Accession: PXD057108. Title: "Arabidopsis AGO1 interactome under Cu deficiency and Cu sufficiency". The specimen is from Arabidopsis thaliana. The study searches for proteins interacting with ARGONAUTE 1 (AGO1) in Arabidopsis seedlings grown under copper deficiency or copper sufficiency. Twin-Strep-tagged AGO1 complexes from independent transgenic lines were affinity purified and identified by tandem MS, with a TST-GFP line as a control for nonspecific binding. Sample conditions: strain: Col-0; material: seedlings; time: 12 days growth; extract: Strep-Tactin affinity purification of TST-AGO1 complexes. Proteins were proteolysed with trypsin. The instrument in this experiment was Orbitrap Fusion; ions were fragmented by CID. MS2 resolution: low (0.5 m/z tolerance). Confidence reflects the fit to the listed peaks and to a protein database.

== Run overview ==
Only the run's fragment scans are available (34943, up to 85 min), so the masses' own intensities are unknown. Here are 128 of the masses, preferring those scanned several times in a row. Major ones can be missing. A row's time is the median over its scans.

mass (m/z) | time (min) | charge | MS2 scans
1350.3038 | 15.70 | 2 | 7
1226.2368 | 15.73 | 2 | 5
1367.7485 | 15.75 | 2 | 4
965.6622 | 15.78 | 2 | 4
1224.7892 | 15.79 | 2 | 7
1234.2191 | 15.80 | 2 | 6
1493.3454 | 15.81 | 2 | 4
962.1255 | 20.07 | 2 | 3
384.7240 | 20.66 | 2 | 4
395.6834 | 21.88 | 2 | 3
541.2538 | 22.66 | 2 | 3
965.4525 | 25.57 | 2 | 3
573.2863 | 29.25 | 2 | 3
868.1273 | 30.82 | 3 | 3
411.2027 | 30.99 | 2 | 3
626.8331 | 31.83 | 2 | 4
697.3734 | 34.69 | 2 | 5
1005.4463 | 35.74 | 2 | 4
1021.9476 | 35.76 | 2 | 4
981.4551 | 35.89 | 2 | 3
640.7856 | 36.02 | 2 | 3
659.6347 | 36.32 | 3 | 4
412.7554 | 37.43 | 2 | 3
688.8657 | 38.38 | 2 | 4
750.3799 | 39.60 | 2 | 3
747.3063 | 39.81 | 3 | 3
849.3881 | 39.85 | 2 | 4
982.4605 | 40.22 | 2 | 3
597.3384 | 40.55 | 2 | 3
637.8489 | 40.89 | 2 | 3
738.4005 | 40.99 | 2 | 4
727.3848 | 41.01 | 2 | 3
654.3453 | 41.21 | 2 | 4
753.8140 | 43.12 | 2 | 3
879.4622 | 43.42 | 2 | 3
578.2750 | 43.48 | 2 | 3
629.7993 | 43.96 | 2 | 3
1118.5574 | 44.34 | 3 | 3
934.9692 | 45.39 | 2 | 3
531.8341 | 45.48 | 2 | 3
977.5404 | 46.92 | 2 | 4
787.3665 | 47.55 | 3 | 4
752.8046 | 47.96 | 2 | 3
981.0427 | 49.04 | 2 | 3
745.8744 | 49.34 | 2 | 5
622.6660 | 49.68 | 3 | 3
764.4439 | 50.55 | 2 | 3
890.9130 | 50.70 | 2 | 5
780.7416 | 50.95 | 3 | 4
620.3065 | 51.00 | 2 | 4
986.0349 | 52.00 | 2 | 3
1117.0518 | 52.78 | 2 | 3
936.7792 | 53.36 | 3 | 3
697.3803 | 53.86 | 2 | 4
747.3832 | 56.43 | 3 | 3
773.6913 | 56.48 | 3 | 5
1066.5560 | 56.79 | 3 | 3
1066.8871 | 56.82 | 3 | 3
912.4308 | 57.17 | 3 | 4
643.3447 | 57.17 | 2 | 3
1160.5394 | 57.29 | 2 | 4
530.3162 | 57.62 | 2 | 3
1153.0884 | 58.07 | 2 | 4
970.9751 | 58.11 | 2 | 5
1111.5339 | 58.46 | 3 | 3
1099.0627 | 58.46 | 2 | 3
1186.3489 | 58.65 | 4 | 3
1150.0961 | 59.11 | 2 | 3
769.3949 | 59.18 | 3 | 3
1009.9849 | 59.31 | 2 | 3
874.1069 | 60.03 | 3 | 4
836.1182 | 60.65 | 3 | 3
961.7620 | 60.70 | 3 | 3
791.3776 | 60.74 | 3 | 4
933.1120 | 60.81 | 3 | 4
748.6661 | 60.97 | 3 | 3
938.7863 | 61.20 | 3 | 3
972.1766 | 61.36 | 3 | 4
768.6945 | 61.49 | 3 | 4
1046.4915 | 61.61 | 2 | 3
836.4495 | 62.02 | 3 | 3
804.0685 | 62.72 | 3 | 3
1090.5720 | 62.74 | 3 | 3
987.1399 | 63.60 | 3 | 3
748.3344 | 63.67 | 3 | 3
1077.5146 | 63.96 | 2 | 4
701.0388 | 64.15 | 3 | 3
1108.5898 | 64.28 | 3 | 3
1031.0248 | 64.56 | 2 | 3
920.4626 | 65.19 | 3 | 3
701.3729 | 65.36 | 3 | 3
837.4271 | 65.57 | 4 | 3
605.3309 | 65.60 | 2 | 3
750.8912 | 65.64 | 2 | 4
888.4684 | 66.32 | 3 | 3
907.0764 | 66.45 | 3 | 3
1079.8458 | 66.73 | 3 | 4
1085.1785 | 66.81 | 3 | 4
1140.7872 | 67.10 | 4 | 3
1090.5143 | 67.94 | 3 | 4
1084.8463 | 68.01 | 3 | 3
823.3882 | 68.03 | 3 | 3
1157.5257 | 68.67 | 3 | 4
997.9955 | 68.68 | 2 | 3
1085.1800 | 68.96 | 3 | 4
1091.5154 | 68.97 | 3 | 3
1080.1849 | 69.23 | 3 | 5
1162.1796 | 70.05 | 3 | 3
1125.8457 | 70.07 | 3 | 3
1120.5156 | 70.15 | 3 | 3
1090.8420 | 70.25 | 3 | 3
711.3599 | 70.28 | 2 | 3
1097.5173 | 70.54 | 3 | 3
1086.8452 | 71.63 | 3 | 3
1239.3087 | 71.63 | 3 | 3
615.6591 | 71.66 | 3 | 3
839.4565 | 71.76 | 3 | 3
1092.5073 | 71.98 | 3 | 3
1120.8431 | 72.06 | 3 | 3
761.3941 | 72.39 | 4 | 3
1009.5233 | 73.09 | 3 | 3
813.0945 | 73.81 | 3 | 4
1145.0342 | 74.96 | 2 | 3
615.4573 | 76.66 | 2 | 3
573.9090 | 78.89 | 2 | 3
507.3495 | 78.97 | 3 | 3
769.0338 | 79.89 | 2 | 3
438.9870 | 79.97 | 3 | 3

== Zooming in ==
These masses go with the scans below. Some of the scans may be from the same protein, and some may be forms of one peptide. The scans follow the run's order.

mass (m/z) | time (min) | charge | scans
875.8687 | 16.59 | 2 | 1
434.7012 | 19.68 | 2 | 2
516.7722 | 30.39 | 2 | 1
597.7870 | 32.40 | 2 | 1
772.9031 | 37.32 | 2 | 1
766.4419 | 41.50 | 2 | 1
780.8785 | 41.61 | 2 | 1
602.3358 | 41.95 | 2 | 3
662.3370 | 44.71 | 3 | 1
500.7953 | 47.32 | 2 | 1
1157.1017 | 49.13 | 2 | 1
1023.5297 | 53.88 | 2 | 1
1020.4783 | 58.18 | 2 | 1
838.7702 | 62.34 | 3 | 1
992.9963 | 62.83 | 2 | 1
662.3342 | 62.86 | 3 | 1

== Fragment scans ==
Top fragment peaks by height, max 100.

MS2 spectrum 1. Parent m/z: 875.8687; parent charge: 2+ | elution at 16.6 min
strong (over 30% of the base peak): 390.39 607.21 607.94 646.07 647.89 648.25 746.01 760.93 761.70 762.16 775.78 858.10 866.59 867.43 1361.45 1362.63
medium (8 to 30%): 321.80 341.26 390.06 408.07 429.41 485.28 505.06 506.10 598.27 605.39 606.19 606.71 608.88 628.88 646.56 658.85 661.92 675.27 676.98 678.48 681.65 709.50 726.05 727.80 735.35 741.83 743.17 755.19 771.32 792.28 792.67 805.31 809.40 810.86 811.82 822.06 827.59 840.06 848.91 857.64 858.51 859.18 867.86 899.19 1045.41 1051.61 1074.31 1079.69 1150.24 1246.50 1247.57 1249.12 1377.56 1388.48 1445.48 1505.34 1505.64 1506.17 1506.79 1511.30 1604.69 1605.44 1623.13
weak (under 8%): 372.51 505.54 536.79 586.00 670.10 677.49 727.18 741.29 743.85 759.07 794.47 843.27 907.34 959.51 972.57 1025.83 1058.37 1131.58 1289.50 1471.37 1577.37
Explained peaks: [(390.39, "y4"), (505.06, "y5"), (646.07, "y12^2+"), (677.49, "y7"), (775.78, "y15^2+"), (792.28, "y8"), (866.59, "prec-18^2+"), (959.51, "b9"), (1045.41, "y10-17"), (1074.31, "b10"), (1131.58, "b11"), (1246.50, "b12"), (1247.57, "b12 isotope"), (1361.45, "b13"), (1362.63, "b13 isotope"), (1505.64, "b15"), (1604.69, "b16")]
Top candidate: SNSGDNNNRDGDDGSVK
Certainty: confident
Protein: PB1 domain-containing protein (AN1_LOCUS7164, A0A654EQW2)

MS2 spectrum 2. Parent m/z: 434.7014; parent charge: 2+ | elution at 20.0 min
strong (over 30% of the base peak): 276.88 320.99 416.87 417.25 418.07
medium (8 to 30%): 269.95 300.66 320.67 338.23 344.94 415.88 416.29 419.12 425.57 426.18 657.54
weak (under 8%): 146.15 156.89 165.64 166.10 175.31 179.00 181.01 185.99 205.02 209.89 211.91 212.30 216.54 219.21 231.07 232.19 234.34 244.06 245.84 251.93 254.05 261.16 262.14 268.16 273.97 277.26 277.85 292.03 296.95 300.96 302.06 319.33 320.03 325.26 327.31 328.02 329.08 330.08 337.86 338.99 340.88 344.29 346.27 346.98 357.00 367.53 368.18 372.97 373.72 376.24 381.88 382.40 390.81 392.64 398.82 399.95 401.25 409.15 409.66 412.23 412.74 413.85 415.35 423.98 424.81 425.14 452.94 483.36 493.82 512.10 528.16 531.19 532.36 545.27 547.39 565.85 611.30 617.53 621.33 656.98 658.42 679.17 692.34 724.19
Explained peaks: nothing assigned
Top candidate: none found

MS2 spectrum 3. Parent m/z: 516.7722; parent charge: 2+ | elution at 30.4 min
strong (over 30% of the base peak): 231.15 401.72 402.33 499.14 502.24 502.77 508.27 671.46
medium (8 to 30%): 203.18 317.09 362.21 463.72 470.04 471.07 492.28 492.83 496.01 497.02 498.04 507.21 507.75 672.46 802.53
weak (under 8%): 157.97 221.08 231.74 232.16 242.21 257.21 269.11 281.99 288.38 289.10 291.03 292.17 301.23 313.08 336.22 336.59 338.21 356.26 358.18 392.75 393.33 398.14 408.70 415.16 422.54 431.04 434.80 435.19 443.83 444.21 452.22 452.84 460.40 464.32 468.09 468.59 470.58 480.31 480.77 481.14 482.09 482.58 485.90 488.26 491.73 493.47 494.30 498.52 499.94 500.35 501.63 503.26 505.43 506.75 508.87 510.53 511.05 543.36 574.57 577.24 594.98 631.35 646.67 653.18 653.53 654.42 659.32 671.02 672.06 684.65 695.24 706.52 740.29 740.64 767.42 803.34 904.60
Explained peaks: [(203.18, "a2"), (231.15, "b2"), (362.21, "b3"), (401.72, "y7^2+"), (402.33, "y3"), (507.75, "prec-18^2+"), (631.35, "b6"), (654.42, "y6-17"), (671.46, "y6"), (802.53, "y7"), (803.34, "y7 isotope")]
Top candidate: MVMPGDRVK
Certainty: tentative
Protein: Elongation factor Tu, chloroplastic (TUFA, P17745), if the peptide is right

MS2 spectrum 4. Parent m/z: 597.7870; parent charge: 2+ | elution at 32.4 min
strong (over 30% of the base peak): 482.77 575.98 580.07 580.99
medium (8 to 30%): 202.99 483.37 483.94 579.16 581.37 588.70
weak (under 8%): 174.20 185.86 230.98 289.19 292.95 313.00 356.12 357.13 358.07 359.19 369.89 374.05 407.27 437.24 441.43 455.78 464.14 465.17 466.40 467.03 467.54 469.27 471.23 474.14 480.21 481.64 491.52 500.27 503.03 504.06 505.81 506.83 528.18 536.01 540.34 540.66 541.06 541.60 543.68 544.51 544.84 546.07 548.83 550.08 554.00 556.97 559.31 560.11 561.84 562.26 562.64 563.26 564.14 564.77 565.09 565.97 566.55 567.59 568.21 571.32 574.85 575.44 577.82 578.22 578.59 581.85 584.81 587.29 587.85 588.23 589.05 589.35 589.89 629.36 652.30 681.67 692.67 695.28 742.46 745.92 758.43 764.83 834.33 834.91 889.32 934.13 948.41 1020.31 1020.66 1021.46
Explained peaks: [(202.99, "a2"), (437.24, "y3"), (482.77, "y7^2+"), (500.27, "b4"), (588.70, "prec-18^2+"), (629.36, "b5"), (695.28, "y5"), (758.43, "b6"), (834.33, "y6-17"), (889.32, "b7"), (1020.31, "b8")]
Top candidate: TELREEMMR
Certainty: confident
Protein: Alpha-glucan water dikinase 1, chloroplastic (GWD1, Q9SAC6)

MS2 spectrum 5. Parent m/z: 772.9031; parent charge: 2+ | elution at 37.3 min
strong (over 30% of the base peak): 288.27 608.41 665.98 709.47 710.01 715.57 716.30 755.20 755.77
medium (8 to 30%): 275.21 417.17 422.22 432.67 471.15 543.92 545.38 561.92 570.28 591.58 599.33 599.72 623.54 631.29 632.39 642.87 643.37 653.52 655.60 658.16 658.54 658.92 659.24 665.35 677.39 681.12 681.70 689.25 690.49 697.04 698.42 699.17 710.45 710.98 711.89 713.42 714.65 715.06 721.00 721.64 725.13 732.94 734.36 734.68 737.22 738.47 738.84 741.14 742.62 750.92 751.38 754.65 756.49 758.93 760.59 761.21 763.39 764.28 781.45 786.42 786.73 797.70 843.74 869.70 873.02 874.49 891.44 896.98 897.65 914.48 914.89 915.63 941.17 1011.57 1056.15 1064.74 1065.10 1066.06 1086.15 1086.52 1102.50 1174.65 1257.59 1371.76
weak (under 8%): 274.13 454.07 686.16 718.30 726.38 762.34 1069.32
Explained peaks: [(288.27, "y2"), (417.17, "y3"), (543.92, "y10^2+"), (545.38, "y4"), (608.41, "y11^2+"), (631.29, "b6"), (632.39, "b6 isotope"), (658.54, "y5"), (665.98, "y12^2+"), (686.16, "b13^2+"), (764.28, "prec-18^2+"), (786.73, "y7"), (914.48, "y8"), (1086.52, "y10"), (1257.59, "b12")]
Top candidate: TLDEGDQGALKEIR
Certainty: confident
Protein: Alpha-glucan water dikinase 1, chloroplastic (GWD1, Q9SAC6)

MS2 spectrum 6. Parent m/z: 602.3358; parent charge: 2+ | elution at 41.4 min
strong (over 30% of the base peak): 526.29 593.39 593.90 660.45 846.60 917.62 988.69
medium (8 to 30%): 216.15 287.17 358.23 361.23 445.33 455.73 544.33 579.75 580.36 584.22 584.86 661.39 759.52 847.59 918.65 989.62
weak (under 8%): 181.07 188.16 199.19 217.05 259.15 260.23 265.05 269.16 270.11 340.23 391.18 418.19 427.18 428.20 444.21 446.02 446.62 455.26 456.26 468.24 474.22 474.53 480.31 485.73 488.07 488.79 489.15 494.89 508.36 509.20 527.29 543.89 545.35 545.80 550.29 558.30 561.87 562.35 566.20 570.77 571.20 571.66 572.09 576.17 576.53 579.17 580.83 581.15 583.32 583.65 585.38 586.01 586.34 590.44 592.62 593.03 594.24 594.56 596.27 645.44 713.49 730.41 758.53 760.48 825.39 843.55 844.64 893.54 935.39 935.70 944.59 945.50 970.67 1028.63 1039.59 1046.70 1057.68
Explained peaks: [(188.16, "a2"), (199.19, "b2-17"), (216.15, "b2"), (259.15, "a3"), (260.23, "y2"), (269.16, "b3-18"), (287.17, "b3"), (358.23, "b4"), (361.23, "y3"), (427.18, "b5-18"), (445.33, "b5"), (474.53, "y4"), (526.29, "b6-18"), (544.33, "b6"), (583.32, "b7-18"), (593.39, "prec-18^2+"), (660.45, "y6"), (661.39, "y6 isotope"), (730.41, "b8"), (759.52, "y7"), (760.48, "y7 isotope"), (825.39, "b9-18"), (843.55, "b9"), (844.64, "b9 isotope"), (846.60, "y8"), (847.59, "y8 isotope"), (917.62, "y9"), (918.65, "y9 isotope"), (944.59, "b10"), (945.50, "b10 isotope"), (988.69, "y10"), (989.62, "y10 isotope"), (1057.68, "b11")]
Top candidate: NTAASVGEITLK
Certainty: confident
Protein: Oxygen-evolving enhancer protein 1-1, chloroplastic (PSBO1, P23321) (or a close relative)

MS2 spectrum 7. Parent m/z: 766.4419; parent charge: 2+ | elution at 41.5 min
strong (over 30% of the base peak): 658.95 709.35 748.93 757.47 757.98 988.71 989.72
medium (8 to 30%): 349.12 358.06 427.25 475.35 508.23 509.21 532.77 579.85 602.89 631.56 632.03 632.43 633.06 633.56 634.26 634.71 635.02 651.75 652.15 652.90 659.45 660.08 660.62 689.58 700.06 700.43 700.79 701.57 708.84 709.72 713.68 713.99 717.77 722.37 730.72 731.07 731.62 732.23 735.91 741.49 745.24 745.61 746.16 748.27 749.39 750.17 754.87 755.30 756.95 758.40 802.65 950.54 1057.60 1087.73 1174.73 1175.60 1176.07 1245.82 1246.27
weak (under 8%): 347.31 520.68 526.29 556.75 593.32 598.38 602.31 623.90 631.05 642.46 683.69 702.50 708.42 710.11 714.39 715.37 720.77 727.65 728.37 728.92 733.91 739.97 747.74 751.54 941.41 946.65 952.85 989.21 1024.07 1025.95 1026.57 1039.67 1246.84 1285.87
Compared with scan 6, this peptide measures about 328.21 Da heavier. Recurring here: scan 6's b11. Shifted by that mass: scan 6's y3 to 689.58 (y6 here), y4 to 802.65 (y7 here), y6 to 988.71 (y9 here), y7 to 1087.73 (y10 here), y8 to 1174.73 (y11 here).
Explained peaks: [(347.31, "y3"), (427.25, "b5-18"), (475.35, "y4"), (526.29, "b6-18"), (658.95, "y13^2+"), (689.58, "y6"), (709.35, "y14^2+"), (757.47, "prec-18^2+"), (802.65, "y7"), (988.71, "y9"), (1039.67, "b11-18"), (1057.60, "b11"), (1087.73, "y10"), (1174.73, "y11"), (1175.60, "y11 isotope"), (1245.82, "y12")]
Top candidate: NTAASVGEITLKVTK
Certainty: confident
Protein: Oxygen-evolving enhancer protein 1-1, chloroplastic (PSBO1, P23321)

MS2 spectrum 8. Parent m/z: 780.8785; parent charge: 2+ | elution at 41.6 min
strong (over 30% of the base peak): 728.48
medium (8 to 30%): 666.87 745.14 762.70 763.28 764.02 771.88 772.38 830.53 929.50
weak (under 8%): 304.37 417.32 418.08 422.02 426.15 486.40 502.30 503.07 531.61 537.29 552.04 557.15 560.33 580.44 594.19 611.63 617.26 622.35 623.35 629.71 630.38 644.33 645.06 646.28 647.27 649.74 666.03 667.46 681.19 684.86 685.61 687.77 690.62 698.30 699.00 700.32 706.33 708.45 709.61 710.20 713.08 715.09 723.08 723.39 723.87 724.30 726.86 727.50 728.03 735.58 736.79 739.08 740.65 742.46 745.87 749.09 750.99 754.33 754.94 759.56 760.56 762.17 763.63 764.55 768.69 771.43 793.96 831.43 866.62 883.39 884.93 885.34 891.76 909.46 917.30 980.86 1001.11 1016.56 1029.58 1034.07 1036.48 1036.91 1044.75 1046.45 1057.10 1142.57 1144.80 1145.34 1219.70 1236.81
Explained peaks: [(644.33, "y5"), (759.56, "y6"), (771.88, "prec-18^2+"), (830.53, "y7"), (831.43, "y7 isotope"), (929.50, "y8"), (1016.56, "y9")]
Top candidate: C[+71.0371]ELQSVADLNNQR
Certainty: tentative
Protein: Eukaryotic translation initiation factor 3 subunit D (TIF3D1, P56820), if the peptide is right

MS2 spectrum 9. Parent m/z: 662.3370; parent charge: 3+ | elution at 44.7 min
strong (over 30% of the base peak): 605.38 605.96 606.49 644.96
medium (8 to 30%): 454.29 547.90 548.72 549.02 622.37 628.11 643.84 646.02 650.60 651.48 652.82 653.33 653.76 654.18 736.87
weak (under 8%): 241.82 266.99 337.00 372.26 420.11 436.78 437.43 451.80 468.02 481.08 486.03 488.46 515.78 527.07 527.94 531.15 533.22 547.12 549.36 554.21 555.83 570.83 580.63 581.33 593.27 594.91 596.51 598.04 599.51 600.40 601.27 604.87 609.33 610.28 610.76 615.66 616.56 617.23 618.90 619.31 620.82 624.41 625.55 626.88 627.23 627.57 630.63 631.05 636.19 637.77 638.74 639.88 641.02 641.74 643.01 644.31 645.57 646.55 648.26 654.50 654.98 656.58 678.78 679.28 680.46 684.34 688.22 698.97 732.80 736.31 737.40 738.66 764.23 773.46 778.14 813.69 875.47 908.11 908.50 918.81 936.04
Explained peaks: nothing assigned
Top candidate: unassigned

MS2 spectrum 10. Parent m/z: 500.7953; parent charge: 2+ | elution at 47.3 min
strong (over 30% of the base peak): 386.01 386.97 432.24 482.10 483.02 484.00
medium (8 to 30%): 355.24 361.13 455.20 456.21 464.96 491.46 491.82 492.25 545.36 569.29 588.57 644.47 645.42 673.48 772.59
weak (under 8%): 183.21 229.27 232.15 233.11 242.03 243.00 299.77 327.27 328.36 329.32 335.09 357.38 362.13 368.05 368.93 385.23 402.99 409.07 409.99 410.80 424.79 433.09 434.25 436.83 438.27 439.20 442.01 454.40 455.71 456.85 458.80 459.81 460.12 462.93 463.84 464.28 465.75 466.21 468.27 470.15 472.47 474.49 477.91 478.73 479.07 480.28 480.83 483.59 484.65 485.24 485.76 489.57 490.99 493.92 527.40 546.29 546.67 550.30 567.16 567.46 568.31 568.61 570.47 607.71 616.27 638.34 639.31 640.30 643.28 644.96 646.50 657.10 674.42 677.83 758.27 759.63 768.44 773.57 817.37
Explained peaks: [(361.13, "y3"), (362.13, "y3 isotope"), (385.23, "b4"), (432.24, "y4"), (433.09, "y4 isotope"), (456.21, "b5"), (491.82, "prec-18^2+"), (545.36, "y5"), (546.29, "y5 isotope"), (569.29, "b6"), (570.47, "b6 isotope"), (640.30, "b7"), (673.48, "y7"), (674.42, "y7 isotope"), (772.59, "y8"), (773.57, "y8 isotope")]
Top candidate: IDVGAIASVR
Certainty: confident
Protein: Arogenate dehydratase/prephenate dehydratase 1, chloroplastic (ADT1, Q9SA96)

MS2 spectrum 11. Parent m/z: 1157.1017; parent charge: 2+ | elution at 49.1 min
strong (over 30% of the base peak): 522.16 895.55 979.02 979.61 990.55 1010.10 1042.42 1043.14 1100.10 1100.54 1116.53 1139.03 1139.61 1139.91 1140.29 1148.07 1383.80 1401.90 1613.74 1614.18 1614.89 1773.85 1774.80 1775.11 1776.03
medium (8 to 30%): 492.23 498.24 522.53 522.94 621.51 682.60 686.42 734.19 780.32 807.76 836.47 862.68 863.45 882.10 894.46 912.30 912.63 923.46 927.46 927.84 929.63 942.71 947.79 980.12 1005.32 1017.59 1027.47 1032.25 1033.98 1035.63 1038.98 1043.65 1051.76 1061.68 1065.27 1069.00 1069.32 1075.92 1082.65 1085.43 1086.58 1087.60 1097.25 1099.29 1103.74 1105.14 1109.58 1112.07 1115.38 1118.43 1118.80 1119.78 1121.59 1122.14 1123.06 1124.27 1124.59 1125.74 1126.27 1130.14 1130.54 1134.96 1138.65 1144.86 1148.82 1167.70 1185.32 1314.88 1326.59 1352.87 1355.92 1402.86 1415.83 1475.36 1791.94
Explained peaks: [(498.24, "b5-17"), (522.16, "y4"), (621.51, "y5"), (780.32, "b8-17"), (894.46, "b9-18"), (895.55, "b9-17"), (912.30, "b9"), (979.02, "y18^2+"), (1148.07, "prec-18^2+"), (1167.70, "y10"), (1314.88, "y11"), (1401.90, "y12"), (1402.86, "y12 isotope"), (1614.18, "y14"), (1773.85, "b17-18"), (1774.80, "b17-18 isotope"), (1791.94, "b17")]
Top candidate: QLDASGKPDSFTGKFLVPSYR
Certainty: fairly confident
Protein: Oxygen-evolving enhancer protein 1-1, chloroplastic (PSBO1, P23321)

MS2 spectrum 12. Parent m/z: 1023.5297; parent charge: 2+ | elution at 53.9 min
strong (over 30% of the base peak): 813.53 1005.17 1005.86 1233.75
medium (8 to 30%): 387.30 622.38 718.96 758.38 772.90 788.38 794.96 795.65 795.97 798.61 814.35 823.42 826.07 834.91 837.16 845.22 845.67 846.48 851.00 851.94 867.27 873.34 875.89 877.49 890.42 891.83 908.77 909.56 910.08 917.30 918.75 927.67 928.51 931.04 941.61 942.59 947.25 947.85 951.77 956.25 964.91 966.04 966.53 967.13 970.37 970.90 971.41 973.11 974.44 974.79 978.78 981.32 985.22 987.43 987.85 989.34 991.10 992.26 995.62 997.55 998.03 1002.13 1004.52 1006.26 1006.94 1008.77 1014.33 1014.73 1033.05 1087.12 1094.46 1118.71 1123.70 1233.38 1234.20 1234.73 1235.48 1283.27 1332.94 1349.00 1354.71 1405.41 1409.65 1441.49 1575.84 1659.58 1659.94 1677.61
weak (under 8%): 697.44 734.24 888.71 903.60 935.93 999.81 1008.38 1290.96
Explained peaks: [(387.30, "y3"), (813.53, "y7"), (814.35, "y7 isotope"), (928.51, "y8"), (987.43, "b10-18"), (1005.17, "b10"), (1014.73, "prec-18^2+"), (1118.71, "b11"), (1233.75, "b12"), (1575.84, "y14"), (1659.94, "b16")]
Top candidate: AVSGRPGGC[+57.0215]YLDIPTDVLR
Certainty: fairly confident
Protein: 2-hydroxyacyl-CoA lyase (HACL, Q9LF46)

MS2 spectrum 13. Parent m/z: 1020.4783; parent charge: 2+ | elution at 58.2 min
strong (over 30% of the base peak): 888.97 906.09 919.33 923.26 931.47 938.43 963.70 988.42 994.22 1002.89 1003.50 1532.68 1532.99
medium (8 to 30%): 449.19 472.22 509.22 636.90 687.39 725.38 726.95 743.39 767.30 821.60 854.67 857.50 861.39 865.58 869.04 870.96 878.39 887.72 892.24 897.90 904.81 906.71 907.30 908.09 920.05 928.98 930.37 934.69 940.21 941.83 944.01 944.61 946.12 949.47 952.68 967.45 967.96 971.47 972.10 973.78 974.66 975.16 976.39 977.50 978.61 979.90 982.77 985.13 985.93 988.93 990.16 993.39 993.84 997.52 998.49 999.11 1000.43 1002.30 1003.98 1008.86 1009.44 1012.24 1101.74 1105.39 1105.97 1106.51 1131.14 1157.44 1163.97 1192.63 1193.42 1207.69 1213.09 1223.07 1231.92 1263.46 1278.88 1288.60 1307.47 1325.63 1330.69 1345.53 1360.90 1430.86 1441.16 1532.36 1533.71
Explained peaks: [(725.38, "y7"), (767.30, "y16^2+"), (1008.86, "y10"), (1105.97, "y11"), (1192.63, "y12"), (1430.86, "b15"), (1532.99, "y16")]
Top candidate: TTFSAPAGDSPLAVDMGSMGK
Certainty: fairly confident
Protein: Beta-galactosidase 1 (BGAL1, Q9SCW1)

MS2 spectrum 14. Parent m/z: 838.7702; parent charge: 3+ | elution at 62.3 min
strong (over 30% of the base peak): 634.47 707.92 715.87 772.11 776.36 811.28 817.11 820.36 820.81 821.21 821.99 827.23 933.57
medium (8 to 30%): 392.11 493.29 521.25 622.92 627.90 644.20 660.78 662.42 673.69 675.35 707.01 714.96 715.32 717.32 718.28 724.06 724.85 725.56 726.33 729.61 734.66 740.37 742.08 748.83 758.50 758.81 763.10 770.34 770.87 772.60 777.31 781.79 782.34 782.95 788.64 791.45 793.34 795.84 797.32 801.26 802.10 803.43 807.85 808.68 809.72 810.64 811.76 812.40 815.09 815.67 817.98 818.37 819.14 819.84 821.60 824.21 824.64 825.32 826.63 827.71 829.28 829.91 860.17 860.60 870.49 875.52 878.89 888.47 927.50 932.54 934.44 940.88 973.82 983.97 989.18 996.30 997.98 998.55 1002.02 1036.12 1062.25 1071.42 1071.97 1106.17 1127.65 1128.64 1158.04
Explained peaks: [(392.11, "y4"), (521.25, "y5 or b4"), (634.47, "y6"), (820.36, "b15^2+ or b7-17"), (933.57, "y9"), (1062.25, "b19^2+ or y20-18^2+"), (1127.65, "y21^2+")]
Top candidate: LFLFTSKPEATQSMGQ[+0.9840]ILESSAK
Certainty: tentative
Close rivals: LFLFTSKPEATQ[+0.9840]SMGQILESSAK, doubtful
Protein: PB1 domain-containing protein (AN1_LOCUS7164, A0A654EQW2)

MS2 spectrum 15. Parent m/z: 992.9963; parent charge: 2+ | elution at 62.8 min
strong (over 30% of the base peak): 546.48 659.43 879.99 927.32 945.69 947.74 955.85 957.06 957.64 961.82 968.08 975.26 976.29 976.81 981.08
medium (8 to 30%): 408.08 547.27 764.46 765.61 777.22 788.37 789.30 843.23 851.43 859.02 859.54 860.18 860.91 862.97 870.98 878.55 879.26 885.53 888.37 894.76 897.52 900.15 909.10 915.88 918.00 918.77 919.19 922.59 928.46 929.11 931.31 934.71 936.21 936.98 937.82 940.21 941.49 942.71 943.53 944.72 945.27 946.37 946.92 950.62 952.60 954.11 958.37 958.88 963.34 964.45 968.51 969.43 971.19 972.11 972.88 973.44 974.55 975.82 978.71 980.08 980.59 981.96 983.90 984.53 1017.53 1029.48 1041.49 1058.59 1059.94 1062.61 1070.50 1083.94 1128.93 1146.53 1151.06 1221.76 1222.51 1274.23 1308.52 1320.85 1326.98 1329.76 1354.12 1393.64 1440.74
Explained peaks: [(546.48, "y6"), (659.43, "y7"), (764.46, "b7"), (788.37, "y8"), (927.32, "b8"), (928.46, "b8 isotope"), (957.64, "y18^2+"), (1041.49, "b9"), (1058.59, "y11"), (1221.76, "y12"), (1320.85, "y13")]
Top candidate: ALAYDMVYNGVEIGGGSLR
Certainty: fairly confident
Protein: Aspartate--tRNA ligase, chloroplastic/mitochondrial (At4g33760, F4JJT9)

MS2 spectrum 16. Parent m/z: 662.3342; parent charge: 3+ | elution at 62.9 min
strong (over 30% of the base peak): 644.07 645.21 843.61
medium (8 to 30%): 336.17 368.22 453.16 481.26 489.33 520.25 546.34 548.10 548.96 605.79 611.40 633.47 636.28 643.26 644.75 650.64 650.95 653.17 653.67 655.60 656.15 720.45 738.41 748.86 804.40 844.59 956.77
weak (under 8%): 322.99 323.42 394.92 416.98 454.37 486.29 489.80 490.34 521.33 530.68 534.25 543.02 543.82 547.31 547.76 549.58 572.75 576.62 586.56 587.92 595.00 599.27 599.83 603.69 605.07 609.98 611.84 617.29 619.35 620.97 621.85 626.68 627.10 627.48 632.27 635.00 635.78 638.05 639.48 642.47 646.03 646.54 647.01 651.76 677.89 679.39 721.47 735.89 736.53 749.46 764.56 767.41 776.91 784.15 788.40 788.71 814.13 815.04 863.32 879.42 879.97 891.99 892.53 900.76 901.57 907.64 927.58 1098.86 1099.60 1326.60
Explained peaks: [(489.33, "y5"), (534.25, "b5"), (546.34, "y6"), (547.31, "y6 isotope"), (611.40, "y12^2+"), (720.45, "b13^2+"), (748.86, "b14^2+"), (788.40, "y8"), (1326.60, "b12")]
Top candidate: ALAYDMVYNGVEIGGGSLR
Certainty: fairly confident
Protein: Aspartate--tRNA ligase, chloroplastic/mitochondrial (At4g33760, F4JJT9)

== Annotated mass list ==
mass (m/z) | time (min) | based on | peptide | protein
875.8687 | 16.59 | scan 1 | SNSGDNNNRDGDDGSVK | PB1 domain-containing protein (A0A654EQW2)
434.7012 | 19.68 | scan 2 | not assigned | -
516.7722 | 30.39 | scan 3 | MVMPGDRVK (uncertain) | TUFA, if the peptide is right
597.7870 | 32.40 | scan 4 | TELREEMMR | GWD1
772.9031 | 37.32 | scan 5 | TLDEGDQGALKEIR | GWD1
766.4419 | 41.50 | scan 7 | NTAASVGEITLKVTK | PSBO1
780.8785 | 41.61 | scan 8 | C[+71.0371]ELQSVADLNNQR (only a guess) | TIF3D1, if the peptide is right
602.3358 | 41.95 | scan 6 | NTAASVGEITLK | PSBO1 (or a close relative)
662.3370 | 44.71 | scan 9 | not assigned | -
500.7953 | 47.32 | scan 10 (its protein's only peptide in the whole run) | IDVGAIASVR | ADT1 (rests on one peptide)
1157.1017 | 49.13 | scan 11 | QLDASGKPDSFTGKFLVPSYR | PSBO1
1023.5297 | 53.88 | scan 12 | AVSGRPGGC[+57.0215]YLDIPTDVLR | HACL
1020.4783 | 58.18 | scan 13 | TTFSAPAGDSPLAVDMGSMGK | BGAL1
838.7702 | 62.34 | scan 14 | LFLFTSKPEATQSMGQ[+0.9840]ILESSAK (site uncertain) | PB1 domain-containing protein (A0A654EQW2)
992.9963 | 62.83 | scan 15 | ALAYDMVYNGVEIGGGSLR | At4g33760
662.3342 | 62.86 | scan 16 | ALAYDMVYNGVEIGGGSLR | At4g33760

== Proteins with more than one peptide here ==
- Scans 1 and 14: 2 peptides of PB1 domain-containing protein (AN1_LOCUS7164, A0A654EQW2). These scans cover residues 176-198 and 238-254 of its 720 residues.
- Scans 4 and 5: 2 peptides of Alpha-glucan water dikinase 1, chloroplastic (GWD1, Q9SAC6). These scans cover residues 246-254 and 1146-1159 of its 1399 residues.
- Scans 6, 7 and 11: 3 peptides of Oxygen-evolving enhancer protein 1-1, chloroplastic (PSBO1, P23321). These scans cover residues 217-237 and 277-291 of its 332 residues. 1 of the peptides could also come from a close relative.